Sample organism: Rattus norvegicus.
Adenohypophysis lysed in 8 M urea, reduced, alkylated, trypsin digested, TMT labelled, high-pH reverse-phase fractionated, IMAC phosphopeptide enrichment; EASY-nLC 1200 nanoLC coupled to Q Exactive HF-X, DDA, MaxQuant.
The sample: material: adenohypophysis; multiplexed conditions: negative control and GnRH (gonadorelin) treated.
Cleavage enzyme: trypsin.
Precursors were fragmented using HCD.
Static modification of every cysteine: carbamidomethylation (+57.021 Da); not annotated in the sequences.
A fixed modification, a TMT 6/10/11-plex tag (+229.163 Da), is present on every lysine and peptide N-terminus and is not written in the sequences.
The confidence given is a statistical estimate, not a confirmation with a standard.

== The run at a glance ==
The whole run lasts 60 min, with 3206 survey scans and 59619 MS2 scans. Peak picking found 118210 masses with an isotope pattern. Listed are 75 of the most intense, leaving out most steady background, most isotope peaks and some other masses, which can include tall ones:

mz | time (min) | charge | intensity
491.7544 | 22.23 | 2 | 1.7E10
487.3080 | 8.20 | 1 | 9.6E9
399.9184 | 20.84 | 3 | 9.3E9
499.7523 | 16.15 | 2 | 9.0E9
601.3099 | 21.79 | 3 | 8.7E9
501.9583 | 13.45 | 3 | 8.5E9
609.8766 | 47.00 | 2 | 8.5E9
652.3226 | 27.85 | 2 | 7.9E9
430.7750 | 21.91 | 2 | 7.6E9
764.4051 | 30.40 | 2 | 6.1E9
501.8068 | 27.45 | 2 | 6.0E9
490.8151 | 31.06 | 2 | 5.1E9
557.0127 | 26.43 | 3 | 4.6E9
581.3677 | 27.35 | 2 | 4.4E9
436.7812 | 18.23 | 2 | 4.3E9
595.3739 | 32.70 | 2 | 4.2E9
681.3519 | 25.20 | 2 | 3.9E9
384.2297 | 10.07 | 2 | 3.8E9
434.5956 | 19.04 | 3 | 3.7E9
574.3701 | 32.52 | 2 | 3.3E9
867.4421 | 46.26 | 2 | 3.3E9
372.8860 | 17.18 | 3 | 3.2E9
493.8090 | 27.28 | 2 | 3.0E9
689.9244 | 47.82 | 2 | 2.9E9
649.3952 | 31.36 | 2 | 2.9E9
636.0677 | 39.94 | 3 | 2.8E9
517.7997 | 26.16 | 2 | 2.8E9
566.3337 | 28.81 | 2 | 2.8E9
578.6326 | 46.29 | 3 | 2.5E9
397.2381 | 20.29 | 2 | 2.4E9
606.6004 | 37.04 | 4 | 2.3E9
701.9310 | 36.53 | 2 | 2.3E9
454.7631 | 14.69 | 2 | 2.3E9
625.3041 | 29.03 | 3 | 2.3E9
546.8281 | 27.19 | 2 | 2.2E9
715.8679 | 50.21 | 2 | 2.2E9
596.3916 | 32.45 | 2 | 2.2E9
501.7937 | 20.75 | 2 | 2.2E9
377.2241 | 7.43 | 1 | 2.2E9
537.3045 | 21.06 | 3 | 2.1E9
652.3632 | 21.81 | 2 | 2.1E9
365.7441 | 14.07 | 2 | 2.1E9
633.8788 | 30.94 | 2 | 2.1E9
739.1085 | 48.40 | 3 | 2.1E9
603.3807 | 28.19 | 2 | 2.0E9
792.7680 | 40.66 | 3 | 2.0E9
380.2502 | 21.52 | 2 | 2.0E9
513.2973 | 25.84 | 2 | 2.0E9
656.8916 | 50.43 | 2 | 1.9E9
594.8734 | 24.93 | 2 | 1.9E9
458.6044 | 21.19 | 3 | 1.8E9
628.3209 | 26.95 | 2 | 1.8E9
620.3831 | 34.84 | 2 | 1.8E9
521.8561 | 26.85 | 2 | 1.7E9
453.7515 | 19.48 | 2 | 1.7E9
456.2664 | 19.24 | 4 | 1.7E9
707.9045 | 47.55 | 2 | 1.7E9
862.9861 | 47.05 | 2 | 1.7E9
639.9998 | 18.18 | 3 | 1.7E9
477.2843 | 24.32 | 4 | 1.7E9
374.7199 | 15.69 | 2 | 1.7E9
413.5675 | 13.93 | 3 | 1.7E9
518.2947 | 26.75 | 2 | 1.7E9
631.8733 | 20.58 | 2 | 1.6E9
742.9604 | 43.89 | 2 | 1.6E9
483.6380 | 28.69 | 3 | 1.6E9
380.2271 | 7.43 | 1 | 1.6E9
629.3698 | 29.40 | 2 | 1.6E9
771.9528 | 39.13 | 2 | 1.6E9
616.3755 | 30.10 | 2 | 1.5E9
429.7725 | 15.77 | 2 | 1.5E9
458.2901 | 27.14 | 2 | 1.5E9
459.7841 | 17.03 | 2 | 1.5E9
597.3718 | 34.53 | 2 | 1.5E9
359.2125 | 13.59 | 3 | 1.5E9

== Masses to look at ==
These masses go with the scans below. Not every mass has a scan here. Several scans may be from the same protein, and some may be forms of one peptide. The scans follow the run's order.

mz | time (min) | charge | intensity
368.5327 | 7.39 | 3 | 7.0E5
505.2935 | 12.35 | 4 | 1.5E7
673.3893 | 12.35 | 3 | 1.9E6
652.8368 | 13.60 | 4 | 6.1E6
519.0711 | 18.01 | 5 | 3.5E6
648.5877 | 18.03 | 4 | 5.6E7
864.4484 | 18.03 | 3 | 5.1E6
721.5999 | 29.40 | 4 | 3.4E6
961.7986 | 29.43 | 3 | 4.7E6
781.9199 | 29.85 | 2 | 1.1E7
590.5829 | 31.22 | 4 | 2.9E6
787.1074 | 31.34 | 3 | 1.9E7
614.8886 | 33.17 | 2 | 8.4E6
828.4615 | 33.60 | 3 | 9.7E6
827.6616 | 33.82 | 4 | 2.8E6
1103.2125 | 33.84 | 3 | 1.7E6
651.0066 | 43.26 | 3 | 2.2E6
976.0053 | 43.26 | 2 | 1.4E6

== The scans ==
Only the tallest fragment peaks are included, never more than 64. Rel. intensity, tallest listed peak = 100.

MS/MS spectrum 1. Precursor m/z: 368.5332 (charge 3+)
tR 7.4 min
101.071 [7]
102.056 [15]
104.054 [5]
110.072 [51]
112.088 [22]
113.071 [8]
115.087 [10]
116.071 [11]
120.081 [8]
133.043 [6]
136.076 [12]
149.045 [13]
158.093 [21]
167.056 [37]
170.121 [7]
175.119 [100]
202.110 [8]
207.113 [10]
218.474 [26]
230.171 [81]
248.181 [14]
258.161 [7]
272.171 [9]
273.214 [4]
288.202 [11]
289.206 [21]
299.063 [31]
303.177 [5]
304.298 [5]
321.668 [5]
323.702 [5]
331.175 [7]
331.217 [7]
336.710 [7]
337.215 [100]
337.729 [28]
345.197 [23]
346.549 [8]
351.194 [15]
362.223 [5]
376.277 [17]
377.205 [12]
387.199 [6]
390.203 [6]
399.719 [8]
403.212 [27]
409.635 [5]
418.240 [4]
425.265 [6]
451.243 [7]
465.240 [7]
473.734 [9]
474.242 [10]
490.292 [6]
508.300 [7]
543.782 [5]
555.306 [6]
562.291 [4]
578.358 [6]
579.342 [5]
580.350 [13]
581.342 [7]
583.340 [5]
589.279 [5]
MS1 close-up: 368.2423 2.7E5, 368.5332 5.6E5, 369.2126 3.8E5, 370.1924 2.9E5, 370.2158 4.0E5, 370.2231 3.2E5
Interpretation: no confident match

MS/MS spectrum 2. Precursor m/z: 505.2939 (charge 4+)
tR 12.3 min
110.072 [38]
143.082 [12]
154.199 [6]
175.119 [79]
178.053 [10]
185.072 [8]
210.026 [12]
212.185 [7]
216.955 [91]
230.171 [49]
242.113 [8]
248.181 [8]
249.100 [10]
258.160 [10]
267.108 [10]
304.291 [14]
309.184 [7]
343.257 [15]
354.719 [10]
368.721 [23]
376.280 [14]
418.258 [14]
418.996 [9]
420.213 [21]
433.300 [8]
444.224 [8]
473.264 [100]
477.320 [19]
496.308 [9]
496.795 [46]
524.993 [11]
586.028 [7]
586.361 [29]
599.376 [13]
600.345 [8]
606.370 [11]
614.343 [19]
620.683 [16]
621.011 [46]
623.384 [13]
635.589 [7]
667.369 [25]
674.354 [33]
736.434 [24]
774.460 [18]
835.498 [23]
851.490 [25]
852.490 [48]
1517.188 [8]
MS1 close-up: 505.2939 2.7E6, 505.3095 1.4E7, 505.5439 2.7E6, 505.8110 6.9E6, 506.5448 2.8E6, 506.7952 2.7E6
Interpretation: EREENKPAETK (prob. 0.90)
Source protein: LIM domain and actin-binding protein 1 (Lima1, F1LR10)
Marked peaks: 230.171 is whole tag, 258.160 is b2++, 376.280 is y1+, 444.224 is b5++, 477.320 is y2+, 606.370 is y3+, 614.343 is b6-NH3++, 623.384 is y7++, 774.460 is y5+
Probable co-eluting peptide: LQGAHVR [z=2] - 175.119 is y1+, 599.376 is b4+, 667.369 is y6+, 736.434 is b5+, 835.498 is b6+

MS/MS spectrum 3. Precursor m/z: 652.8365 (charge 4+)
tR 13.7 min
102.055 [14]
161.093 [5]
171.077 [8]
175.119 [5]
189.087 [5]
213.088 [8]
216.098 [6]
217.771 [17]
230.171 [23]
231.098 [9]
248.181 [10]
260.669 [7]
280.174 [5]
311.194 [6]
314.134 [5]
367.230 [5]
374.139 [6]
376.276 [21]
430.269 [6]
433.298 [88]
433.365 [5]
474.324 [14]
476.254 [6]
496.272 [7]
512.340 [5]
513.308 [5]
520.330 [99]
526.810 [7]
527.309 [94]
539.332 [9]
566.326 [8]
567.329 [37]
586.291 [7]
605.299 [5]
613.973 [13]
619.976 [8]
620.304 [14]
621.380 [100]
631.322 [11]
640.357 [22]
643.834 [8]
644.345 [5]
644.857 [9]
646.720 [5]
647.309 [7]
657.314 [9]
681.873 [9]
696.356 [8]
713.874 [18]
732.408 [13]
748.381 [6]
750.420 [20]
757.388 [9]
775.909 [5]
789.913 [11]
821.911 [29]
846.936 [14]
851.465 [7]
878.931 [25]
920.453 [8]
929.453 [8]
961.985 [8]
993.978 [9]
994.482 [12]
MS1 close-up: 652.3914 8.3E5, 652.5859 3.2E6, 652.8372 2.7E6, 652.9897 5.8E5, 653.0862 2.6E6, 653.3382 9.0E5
Interpretation: HEAEKPEM(+15.99)SENTETSGK isolated at M+1 (prob. 0.98)
Source protein: LIM domain and actin-binding protein 1 (Lima1, F1LR10)
Marked peaks: 102.055 is immonium E, 161.093 is internal-TS-CO, 171.077 is internal-TS-H2O, 189.087 is internal-TS, 213.088 is internal-TE-H2O, 216.098 is internal-NT, 230.171 is whole tag, 231.098 is internal-TE, 260.669 is y3++, 311.194 is y4++, 367.230 is b1+, 374.139 is internal-PEM(+15.99), 376.276 is y1+, 433.298 is y2+, 476.254 is b8+++, 496.272 is b2+, 520.330 is y3+, 527.309 is b5++, 586.291 is b11+++, 619.976 is b12+++, 620.304 is b12+++ M+1, 621.380 is y4+, 640.357 is b7++, 696.356 is b4+, 713.874 is b8++, 732.408 is y5-H2O+, 748.381 is b9-H2O++, 750.420 is y5+, 757.388 is b9++, 821.911 is b10++, 851.465 is y6+, 878.931 is b11++, 920.453 is b12-H2O++, 929.453 is b12++, 993.978 is b13++, 994.482 is b13++ M+1

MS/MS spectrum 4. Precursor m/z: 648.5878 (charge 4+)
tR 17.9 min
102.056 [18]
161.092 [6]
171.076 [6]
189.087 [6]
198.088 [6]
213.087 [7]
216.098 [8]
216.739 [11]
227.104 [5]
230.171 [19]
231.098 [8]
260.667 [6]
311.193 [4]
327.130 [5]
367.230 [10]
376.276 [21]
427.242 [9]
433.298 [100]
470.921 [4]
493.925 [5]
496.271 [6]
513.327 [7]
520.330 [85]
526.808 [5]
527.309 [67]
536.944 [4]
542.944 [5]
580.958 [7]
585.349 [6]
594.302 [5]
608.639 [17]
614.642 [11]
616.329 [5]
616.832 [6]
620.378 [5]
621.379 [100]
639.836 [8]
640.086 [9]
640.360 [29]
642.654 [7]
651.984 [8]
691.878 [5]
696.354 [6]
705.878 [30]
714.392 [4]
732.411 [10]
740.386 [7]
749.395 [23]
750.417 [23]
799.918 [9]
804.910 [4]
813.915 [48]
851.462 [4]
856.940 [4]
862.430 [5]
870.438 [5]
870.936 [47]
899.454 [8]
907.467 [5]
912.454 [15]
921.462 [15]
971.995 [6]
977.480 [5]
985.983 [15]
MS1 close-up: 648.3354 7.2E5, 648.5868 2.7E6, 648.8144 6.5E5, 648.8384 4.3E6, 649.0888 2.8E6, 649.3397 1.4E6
Interpretation: HEAEKPEMSENTETSGK (prob. 0.99)
Source protein: LIM domain and actin-binding protein 1 (Lima1, F1LR10)
Marked peaks: 102.056 is immonium E, 161.092 is internal-TS-CO, 171.076 is internal-TS-H2O, 189.087 is internal-TS, 198.088 is internal-NT-H2O, 213.087 is internal-TE-H2O, 216.098 is internal-NT, 227.104 is internal-PE, 230.171 is whole tag, 231.098 is internal-TE, 260.667 is y3++, 311.193 is y4++, 367.230 is b1+, 376.276 is y1+, 427.242 is b7+++, 433.298 is y2+, 470.921 is b8+++, 496.271 is b2+, 520.330 is y3+, 527.309 is b5++, 542.944 is b10+++, 580.958 is b11+++, 614.642 is b12+++, 621.379 is y4+, 640.360 is b7++, 696.354 is b4+, 705.878 is b8++, 732.411 is y5-H2O+, 740.386 is b9-H2O++, 749.395 is b9++, 750.417 is y5+, 804.910 is b10-H2O++, 813.915 is b10++, 851.462 is y6+, 862.430 is b11-NH3++, 870.936 is b11++, 912.454 is b12-H2O++, 921.462 is b12++, 985.983 is b13++

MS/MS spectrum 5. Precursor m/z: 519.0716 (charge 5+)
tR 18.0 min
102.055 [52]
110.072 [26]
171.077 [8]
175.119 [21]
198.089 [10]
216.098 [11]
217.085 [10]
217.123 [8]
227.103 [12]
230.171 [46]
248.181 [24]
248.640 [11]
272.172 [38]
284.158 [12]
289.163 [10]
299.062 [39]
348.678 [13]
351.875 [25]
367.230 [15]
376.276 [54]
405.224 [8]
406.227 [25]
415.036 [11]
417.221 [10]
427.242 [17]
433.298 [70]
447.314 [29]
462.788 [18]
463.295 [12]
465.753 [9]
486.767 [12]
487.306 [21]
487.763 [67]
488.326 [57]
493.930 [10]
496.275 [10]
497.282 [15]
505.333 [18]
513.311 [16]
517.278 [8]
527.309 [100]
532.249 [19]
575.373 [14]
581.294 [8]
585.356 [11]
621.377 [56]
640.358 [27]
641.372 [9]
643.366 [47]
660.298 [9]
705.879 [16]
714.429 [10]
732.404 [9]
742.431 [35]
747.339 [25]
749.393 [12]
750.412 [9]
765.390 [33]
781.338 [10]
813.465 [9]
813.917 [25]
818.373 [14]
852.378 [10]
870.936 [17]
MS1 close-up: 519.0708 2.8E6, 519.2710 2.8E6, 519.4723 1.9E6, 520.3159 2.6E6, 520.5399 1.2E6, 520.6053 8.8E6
The same neutral mass as scan 4, in a different charge state and at about the same time. Recurring here: scan 4's b8++, b9++, b10++, b11++, y1+, y2+, y4+ and y5+.
Interpretation: HEAEKPEMSENTETSGK (prob. 0.99)
Source protein: LIM domain and actin-binding protein 1 (Lima1, F1LR10)
Marked peaks: 102.055 is immonium E, 110.072 is immonium H, 230.171 is whole tag, 248.640 is b2++, 284.158 is b3++, 348.678 is b4++, 351.875 is b5+++, 367.230 is b1+, 376.276 is y1+, 427.242 is b7+++, 433.298 is y2+, 496.275 is b2+, 527.309 is b5++, 621.377 is y4+, 640.358 is b7++, 705.879 is b8++, 732.404 is y5-H2O+, 749.393 is b9++, 750.412 is y5+, 813.917 is b10++, 870.936 is b11++

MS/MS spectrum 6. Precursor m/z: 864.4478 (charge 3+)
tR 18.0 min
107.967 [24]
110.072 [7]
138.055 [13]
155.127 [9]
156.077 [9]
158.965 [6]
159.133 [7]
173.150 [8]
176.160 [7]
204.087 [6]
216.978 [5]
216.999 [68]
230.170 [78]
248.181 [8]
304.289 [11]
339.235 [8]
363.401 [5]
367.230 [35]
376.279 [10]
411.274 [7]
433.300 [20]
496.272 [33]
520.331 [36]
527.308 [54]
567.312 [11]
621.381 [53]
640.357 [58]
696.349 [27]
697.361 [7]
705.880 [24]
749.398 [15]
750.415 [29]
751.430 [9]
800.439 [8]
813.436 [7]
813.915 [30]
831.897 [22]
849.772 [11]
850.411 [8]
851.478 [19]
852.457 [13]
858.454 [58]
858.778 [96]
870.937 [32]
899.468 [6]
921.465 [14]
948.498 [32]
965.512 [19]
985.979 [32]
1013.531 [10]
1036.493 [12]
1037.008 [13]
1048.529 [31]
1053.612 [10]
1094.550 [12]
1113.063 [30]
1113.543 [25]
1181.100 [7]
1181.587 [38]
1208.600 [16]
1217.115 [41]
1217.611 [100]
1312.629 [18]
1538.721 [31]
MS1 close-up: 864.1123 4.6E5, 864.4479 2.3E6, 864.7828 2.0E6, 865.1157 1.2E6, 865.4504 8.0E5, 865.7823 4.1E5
Same neutral mass as scan 5, at another charge and at about the same time. Shared peaks include scan 5's b8++, b9++, b10++, b11++, y1+, y2+, y4+ and y5+.
Interpretation: HEAEKPEMSENTETSGK (prob. 0.99)
Source protein: LIM domain and actin-binding protein 1 (Lima1, F1LR10)
Marked peaks: 110.072 is immonium H, 230.170 is whole tag, 339.235 is a1+, 367.230 is b1+, 376.279 is y1+, 433.300 is y2+, 496.272 is b2+, 520.331 is y3+, 527.308 is b5++, 567.312 is b3+, 621.381 is y4+, 640.357 is b7++, 696.349 is b4+, 697.361 is b8-NH3++, 705.880 is b8++, 749.398 is b9++, 750.415 is y5+, 813.915 is b10++, 851.478 is y6+, 858.454 is precursor-H2O+++, 858.778 is precursor-NH3+++, 870.937 is b11++, 921.465 is b12++, 948.498 is y13++, 965.512 is y7+, 985.979 is b13++, 1036.493 is b14++, 1048.529 is y15++, 1053.612 is b5+, 1094.550 is y8+, 1113.063 is y16++, 1181.587 is y9+, 1312.629 is y10+, 1538.721 is y12+

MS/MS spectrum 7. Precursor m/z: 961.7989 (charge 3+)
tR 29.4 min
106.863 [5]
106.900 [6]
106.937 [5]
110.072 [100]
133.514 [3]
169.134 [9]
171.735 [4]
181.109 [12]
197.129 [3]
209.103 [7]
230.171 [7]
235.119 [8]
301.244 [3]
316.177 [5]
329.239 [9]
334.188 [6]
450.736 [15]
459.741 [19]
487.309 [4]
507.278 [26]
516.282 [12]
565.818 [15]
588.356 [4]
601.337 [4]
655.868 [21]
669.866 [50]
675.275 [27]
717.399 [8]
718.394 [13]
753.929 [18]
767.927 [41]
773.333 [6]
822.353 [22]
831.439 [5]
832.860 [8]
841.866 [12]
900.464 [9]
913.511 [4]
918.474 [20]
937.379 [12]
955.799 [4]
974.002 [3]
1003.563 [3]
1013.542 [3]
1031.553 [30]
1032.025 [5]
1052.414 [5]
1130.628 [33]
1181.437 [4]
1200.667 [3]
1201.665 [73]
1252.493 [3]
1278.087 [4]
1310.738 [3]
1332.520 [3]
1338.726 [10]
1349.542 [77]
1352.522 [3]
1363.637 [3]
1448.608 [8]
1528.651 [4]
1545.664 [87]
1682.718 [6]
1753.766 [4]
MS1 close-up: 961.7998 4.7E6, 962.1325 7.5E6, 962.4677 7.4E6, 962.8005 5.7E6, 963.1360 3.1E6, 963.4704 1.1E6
Interpretation: VSATENSLVAHPVPAEDDTCNSQGR (prob. 0.99)
Source protein: LIM domain and actin-binding protein 1 (Lima1, F1LR10)
Marked peaks: 110.072 is immonium H, 169.134 is internal-PV-CO, 181.109 is internal-AH-CO, 197.129 is internal-PV, 209.103 is internal-AH, 230.171 is whole tag, 235.119 is internal-HP, 301.244 is a1+, 329.239 is b1+, 334.188 is internal-HPV, 487.309 is b3+, 588.356 is b4+, 669.866 is b11++, 675.275 is y12++, 717.399 is b5+, 718.394 is b12++, 767.927 is b13++, 773.333 is y14++, 822.353 is y7+, 831.439 is b6+, 832.860 is y15-H2O++, 841.866 is y15++, 900.464 is b7-H2O+, 918.474 is b7+, 937.379 is y8+, 955.799 is precursor-H2O+++, 974.002 is b17++, 1003.563 is a8+, 1013.542 is b8-H2O+, 1031.553 is b8+, 1052.414 is y9+, 1130.628 is b9+, 1201.665 is b10+, 1252.493 is y11+, 1278.087 is y24++, 1332.520 is y12-NH3+, 1338.726 is b11+, 1349.542 is y12+, 1448.608 is y13+, 1545.664 is y14+, 1682.718 is y15+, 1753.766 is y16+

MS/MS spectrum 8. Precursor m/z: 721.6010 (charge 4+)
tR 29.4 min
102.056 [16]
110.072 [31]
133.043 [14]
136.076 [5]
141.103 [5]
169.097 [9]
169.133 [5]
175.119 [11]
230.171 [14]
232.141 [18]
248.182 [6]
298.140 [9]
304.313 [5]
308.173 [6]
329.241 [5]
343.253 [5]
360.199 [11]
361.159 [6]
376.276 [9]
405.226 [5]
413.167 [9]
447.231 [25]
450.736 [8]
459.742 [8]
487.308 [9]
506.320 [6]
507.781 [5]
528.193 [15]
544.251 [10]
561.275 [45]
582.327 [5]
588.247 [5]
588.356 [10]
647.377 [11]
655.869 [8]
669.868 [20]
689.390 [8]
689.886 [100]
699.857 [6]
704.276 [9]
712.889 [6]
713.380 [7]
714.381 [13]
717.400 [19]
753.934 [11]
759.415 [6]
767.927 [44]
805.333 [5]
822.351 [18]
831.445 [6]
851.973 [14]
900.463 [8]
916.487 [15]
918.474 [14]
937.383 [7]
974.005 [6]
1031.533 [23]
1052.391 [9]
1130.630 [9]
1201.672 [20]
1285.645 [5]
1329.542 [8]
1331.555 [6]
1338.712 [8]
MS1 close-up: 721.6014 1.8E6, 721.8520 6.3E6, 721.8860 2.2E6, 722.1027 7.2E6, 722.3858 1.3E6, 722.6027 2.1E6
Same neutral mass as scan 7, at another charge and at about the same time. The peaks in common include scan 7's b9+, b10+, b11+, b11++, b13++, b17++, y7+ and y8+.
Interpretation: VSATENSLVAHPVPAEDDTCNSQGR (prob. 0.99)
Source protein: LIM domain and actin-binding protein 1 (Lima1, F1LR10)
Marked peaks: 102.056 is immonium E, 110.072 is immonium H, 133.043 is immonium C(cam), 141.103 is internal-PA-CO, 169.097 is internal-PA, 175.119 is y1+, 230.171 is whole tag, 232.141 is y2+, 298.140 is internal-PAE, 308.173 is internal-VAH, 329.241 is b1+, 360.199 is y3+, 361.159 is y6++, 405.226 is internal-VAHP, 413.167 is internal-PAED, 447.231 is y4+, 487.308 is b3+, 528.193 is internal-PAEDD, 544.251 is y5-NH3+, 561.275 is y5+, 588.356 is b4+, 669.868 is b11++, 704.276 is y6-NH3+, 717.400 is b5+, 759.415 is b13-NH3++, 767.927 is b13++, 805.333 is y7-NH3+, 822.351 is y7+, 831.445 is b6+, 851.973 is b15++, 900.463 is b7-H2O+, 916.487 is b16++, 918.474 is b7+, 937.383 is y8+, 974.005 is b17++, 1031.533 is b18++, 1130.630 is b9+, 1201.672 is b10+, 1338.712 is b11+

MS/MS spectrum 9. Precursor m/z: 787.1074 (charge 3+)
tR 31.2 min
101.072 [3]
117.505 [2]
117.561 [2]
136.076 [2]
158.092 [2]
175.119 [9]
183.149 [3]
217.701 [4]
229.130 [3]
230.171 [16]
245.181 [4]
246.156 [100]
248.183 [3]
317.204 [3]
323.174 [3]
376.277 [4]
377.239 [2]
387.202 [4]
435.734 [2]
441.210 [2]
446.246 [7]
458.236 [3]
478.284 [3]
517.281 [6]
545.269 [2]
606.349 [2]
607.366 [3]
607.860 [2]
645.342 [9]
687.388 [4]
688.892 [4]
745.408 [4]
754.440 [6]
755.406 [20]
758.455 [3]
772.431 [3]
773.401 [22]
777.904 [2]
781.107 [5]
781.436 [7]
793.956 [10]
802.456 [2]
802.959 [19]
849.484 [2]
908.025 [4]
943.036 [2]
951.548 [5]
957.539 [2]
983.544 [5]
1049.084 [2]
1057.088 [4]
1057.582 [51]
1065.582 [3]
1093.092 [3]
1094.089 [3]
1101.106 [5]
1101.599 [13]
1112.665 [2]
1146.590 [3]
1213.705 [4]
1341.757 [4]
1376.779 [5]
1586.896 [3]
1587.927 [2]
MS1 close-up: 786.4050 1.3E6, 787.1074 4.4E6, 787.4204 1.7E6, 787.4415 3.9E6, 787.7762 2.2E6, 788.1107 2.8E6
Interpretation: SEAQQPIYTKPLSPDAR (prob. 0.99)
Source protein: LIM domain and actin-binding protein 1 (Lima1, F1LR10)
Marked peaks: 101.072 is immonium Q, 136.076 is immonium Y, 158.092 is y1-NH3+, 175.119 is y1+, 229.130 is y2-NH3+, 230.171 is whole tag, 246.156 is y2+, 317.204 is b1+, 441.210 is y4-NH3+, 446.246 is b2+, 458.236 is y4+, 517.281 is b3+, 545.269 is y5+, 607.366 is y9++, 645.342 is b4+, 688.892 is y10++, 745.408 is a5+, 755.406 is y7+, 773.401 is b5+, 781.107 is precursor-H2O+++, 781.436 is precursor-NH3+++, 793.956 is y12++, 802.959 is b10++, 849.484 is y13-NH3++, 908.025 is b12++, 943.036 is b13-NH3++, 951.548 is b13++, 957.539 is y15++, 983.544 is b7+, 1057.582 is b15++, 1093.092 is b16++, 1112.665 is y8+, 1146.590 is b8+, 1213.705 is y9+, 1376.779 is y10+

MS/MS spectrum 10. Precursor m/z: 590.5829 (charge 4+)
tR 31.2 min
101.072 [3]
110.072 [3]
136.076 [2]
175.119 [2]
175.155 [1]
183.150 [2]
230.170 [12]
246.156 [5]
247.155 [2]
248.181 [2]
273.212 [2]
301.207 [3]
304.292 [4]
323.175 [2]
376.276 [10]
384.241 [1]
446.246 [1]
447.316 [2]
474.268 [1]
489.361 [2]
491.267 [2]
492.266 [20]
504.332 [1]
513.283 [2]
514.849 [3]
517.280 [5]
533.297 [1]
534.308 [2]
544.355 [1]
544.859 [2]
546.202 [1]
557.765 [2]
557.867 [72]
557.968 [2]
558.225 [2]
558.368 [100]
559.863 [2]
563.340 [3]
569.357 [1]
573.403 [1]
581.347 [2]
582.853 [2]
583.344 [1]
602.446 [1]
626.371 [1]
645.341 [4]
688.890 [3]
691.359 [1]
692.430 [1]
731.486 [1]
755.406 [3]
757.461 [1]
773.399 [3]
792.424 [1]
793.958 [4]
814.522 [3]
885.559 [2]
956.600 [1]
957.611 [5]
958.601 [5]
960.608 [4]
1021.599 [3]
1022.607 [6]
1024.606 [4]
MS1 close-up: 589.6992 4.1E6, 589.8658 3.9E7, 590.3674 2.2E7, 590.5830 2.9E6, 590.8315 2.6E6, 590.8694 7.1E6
Same neutral mass as scan 9, in a different charge state and at about the same time. Shared peaks include that scan's b3+, b4+, b5+, y1+, y2+, y7+, y10++ and y12++.
Interpretation: SEAQQPIYTKPLSPDAR (prob. 0.90)
Source protein: LIM domain and actin-binding protein 1 (Lima1, F1LR10)
Marked peaks: 101.072 is immonium Q, 136.076 is immonium Y, 175.119 is y1+, 230.170 is whole tag, 246.156 is y2+, 446.246 is b2+, 517.280 is b3+, 645.341 is b4+, 688.890 is y10++, 755.406 is y7+, 773.399 is b5+, 793.958 is y12++

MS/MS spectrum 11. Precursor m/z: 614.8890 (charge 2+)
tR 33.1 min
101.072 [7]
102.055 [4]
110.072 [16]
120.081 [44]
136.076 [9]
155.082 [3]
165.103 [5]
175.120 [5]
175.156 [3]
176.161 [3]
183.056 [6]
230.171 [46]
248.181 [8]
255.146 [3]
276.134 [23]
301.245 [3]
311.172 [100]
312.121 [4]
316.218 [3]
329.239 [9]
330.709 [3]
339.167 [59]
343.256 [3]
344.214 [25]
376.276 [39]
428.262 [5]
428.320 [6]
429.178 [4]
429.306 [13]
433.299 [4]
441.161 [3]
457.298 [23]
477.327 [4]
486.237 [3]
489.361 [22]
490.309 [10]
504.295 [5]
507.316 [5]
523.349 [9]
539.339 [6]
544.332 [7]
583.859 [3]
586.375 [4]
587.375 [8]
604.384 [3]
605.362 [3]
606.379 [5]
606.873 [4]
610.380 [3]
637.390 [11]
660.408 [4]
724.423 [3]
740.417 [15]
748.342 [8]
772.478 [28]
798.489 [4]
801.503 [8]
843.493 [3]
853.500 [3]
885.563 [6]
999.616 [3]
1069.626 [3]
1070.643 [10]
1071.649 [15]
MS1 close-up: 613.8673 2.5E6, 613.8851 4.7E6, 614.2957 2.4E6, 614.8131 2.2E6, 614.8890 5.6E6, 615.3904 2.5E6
Interpretation: NLPADIK (prob. 0.95)
Source protein: Pre-mRNA-splicing factor 18 (Prpf18, Q9JKB8)
Marked peaks: 230.171 is whole tag, 316.218 is a1+, 344.214 is b1+, 376.276 is y1+, 429.306 is a2+, 457.298 is b2+, 489.361 is y2+, 586.375 is y3-H2O+, 604.384 is y3+, 606.379 is precursor-NH3++, 740.417 is b5+, 772.478 is y5+, 853.500 is b6+, 885.563 is y6+

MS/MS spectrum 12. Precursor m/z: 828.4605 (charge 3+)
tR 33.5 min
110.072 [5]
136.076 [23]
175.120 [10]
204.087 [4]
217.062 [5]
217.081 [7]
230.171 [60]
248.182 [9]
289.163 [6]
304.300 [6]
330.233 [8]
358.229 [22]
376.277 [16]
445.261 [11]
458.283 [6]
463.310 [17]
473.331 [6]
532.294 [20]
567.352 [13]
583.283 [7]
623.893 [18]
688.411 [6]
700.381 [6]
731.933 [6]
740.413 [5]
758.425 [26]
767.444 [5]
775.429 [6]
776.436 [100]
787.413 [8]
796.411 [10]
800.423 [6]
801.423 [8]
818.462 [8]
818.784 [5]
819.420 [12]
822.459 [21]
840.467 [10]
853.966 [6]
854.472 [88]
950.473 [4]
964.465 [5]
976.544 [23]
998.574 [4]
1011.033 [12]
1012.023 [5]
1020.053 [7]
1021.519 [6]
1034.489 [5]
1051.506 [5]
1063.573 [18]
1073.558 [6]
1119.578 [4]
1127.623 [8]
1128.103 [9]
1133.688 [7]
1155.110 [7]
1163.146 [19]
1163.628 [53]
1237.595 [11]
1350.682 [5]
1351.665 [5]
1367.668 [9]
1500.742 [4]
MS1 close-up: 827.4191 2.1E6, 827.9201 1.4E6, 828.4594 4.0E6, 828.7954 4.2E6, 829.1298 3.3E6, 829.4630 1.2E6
Interpretation: QSSPASYASELKPSESK (prob. 0.99)
Source protein: LIM domain and actin-binding protein 1 (Lima1, F1LR10)
Marked peaks: 136.076 is immonium Y, 217.081 is internal-SE, 230.171 is whole tag, 330.233 is a1+, 358.229 is b1+, 376.277 is y1+, 445.261 is b2+, 463.310 is y2+, 532.294 is b3+, 567.352 is y6++, 623.893 is y7++, 688.411 is y8++, 700.381 is b5+, 731.933 is y9++, 758.425 is y5-H2O+, 767.444 is y10++, 776.436 is y5+, 787.413 is b6+, 822.459 is precursor-H2O+++, 840.467 is y11-NH3++, 854.472 is b12++, 950.473 is b7+, 976.544 is y14++, 1011.033 is b15++, 1020.053 is y15++, 1021.519 is b8+, 1063.573 is y16++, 1133.688 is y6+, 1237.595 is b10+, 1350.682 is b11+

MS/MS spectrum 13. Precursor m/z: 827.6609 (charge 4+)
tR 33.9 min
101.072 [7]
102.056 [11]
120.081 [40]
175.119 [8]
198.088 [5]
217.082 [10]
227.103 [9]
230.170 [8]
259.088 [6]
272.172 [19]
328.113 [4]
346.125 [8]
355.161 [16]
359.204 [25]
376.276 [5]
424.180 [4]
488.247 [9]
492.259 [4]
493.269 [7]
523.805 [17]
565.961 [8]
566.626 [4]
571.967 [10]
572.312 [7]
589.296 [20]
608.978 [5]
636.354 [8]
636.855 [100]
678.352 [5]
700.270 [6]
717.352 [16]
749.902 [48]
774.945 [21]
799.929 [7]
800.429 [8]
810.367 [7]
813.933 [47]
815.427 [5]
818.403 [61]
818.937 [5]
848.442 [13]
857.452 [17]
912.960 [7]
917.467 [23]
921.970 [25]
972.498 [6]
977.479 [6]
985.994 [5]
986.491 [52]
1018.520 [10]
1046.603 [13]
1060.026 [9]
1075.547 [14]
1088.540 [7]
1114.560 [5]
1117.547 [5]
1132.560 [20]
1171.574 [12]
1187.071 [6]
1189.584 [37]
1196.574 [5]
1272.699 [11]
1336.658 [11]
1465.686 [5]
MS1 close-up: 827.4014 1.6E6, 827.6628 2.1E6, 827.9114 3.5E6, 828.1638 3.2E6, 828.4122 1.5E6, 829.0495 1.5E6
Interpretation: KGWSEPEPEQSEEFGGGTVTQTESPR (prob. 0.99)
Source protein: LIM domain and actin-binding protein 1 (Lima1, F1LR10)
Marked peaks: 101.072 is immonium Q, 102.056 is immonium E, 120.081 is immonium F, 175.119 is y1+, 217.082 is internal-SE, 227.103 is internal-EP, 230.170 is whole tag, 272.172 is y2+, 328.113 is internal-SEE-H2O, 346.125 is internal-SEE, 355.161 is internal-PEQ, 359.204 is y3+, 488.247 is y4+, 523.805 is b5++, 589.296 is y5+, 636.855 is b7++, 717.352 is y6+, 749.902 is b9++, 813.933 is b10++, 818.403 is y7+, 848.442 is b11-H2O++, 857.452 is b11++, 912.960 is b12-H2O++, 917.467 is y8+, 921.970 is b12++, 977.479 is b13-H2O++, 986.491 is b13++, 1018.520 is y9+, 1046.603 is b5+, 1060.026 is b14++, 1075.547 is y10+, 1088.540 is b15++, 1114.560 is y11-H2O+, 1132.560 is y11+, 1171.574 is y12-H2O+, 1187.071 is b18-H2O++, 1189.584 is y12+, 1272.699 is b7+, 1336.658 is y13+, 1465.686 is y14+

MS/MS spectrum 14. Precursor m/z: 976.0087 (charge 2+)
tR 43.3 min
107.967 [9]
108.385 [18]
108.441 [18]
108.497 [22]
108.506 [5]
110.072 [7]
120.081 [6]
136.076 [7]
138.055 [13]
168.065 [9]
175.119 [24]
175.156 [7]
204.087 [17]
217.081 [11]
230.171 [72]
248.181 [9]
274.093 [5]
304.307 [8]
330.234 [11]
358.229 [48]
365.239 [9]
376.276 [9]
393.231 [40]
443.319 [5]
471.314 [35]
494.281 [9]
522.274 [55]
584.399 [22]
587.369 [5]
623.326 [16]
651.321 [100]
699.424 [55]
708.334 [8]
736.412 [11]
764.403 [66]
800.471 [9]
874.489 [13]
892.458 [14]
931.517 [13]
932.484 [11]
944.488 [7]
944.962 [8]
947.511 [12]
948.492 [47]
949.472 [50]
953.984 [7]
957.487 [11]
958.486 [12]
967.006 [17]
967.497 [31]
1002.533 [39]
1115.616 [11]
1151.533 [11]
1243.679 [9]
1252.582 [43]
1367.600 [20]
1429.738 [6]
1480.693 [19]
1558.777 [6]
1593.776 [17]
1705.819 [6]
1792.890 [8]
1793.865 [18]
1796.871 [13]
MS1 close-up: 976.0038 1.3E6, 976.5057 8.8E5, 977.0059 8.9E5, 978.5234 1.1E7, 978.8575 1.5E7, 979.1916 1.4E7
Interpretation: QLLDTSDIQGEEFAR (prob. 0.99)
Source protein: Receptor-interacting serine/threonine-protein kinase 2 (Ripk2, A6IIB5)
Marked peaks: 120.081 is immonium F, 175.119 is y1+, 217.081 is internal-DT, 230.171 is whole tag, 330.234 is a1+, 358.229 is b1+, 443.319 is a2+, 471.314 is b2+, 584.399 is b3+, 699.424 is b4+, 708.334 is y6+, 800.471 is b5+, 949.472 is y8+, 967.006 is precursor-H2O++, 967.497 is precursor-NH3++, 1002.533 is b7+, 1115.616 is b8+, 1151.533 is y10+, 1243.679 is b9+, 1252.582 is y11+, 1367.600 is y12+, 1429.738 is b11+, 1480.693 is y13+, 1558.777 is b12+, 1593.776 is y14+

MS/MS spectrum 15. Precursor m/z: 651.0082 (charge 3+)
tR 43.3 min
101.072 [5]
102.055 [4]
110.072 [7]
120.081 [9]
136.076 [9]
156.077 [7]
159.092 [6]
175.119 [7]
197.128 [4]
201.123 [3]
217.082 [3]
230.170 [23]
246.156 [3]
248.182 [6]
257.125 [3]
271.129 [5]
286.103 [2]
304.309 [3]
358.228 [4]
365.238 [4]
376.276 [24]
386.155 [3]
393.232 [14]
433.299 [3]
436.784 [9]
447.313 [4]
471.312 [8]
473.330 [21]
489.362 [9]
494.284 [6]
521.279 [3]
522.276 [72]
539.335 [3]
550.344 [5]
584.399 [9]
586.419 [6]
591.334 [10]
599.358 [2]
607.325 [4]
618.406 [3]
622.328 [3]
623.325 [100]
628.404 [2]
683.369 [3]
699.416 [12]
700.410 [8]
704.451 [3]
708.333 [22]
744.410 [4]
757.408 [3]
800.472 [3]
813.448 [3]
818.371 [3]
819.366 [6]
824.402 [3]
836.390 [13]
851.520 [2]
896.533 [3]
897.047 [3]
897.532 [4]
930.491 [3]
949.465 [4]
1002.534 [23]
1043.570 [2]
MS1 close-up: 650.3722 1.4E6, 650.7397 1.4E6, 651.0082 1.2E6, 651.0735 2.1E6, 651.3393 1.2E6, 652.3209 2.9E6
The same neutral mass as scan 14, in a different charge state and at about the same time. Shared peaks include that scan's b2+, b3+, b4+, b5+, b7+, y1+, y6+ and y8+.
Interpretation: QLLDTSDIQGEEFAR (prob. 0.99)
Source protein: Receptor-interacting serine/threonine-protein kinase 2 (Ripk2, A6IIB5)
Marked peaks: 101.072 is immonium Q, 102.055 is immonium E, 120.081 is immonium F, 175.119 is y1+, 230.170 is whole tag, 246.156 is y2+, 358.228 is b1+, 393.232 is y3+, 471.312 is b2+, 522.276 is y4+, 584.399 is b3+, 699.416 is b4+, 708.333 is y6+, 800.472 is b5+, 818.371 is y7-H2O+, 819.366 is y7-NH3+, 836.390 is y7+, 949.465 is y8+, 1002.534 is b7+

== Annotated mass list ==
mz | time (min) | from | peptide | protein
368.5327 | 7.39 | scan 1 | unknown | -
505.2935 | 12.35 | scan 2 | EREENKPAETK | Lima1
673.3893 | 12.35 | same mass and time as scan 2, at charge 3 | EREENKPAETK | Lima1
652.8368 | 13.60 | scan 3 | HEAEKPEM(+15.99)SENTETSGK isolated at M+1 | Lima1
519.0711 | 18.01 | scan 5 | HEAEKPEMSENTETSGK | Lima1
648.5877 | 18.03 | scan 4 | HEAEKPEMSENTETSGK | Lima1
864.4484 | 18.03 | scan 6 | HEAEKPEMSENTETSGK | Lima1
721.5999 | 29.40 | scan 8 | VSATENSLVAHPVPAEDDTCNSQGR | Lima1
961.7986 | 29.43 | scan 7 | VSATENSLVAHPVPAEDDTCNSQGR | Lima1
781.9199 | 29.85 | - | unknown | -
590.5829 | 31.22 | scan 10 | SEAQQPIYTKPLSPDAR | Lima1
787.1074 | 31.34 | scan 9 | SEAQQPIYTKPLSPDAR | Lima1
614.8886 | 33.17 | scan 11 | NLPADIK | Prpf18
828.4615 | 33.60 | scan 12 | QSSPASYASELKPSESK | Lima1
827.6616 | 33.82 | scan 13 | KGWSEPEPEQSEEFGGGTVTQTESPR | Lima1
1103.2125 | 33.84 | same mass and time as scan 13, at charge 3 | KGWSEPEPEQSEEFGGGTVTQTESPR | Lima1
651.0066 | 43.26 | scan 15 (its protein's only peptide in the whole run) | QLLDTSDIQGEEFAR | Ripk2 (rests on one peptide)
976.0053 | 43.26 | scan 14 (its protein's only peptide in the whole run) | QLLDTSDIQGEEFAR | Ripk2 (rests on one peptide)

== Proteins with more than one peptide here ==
- Scans 2, 3, 4, 5, 6, 7, 8, 9, 10, 12 and 13: 6 peptides of LIM domain and actin-binding protein 1 (Lima1, F1LR10). These scans cover residues 170-186, 281-297, 323-364, 515-525 and 613-638 of its 755 residues.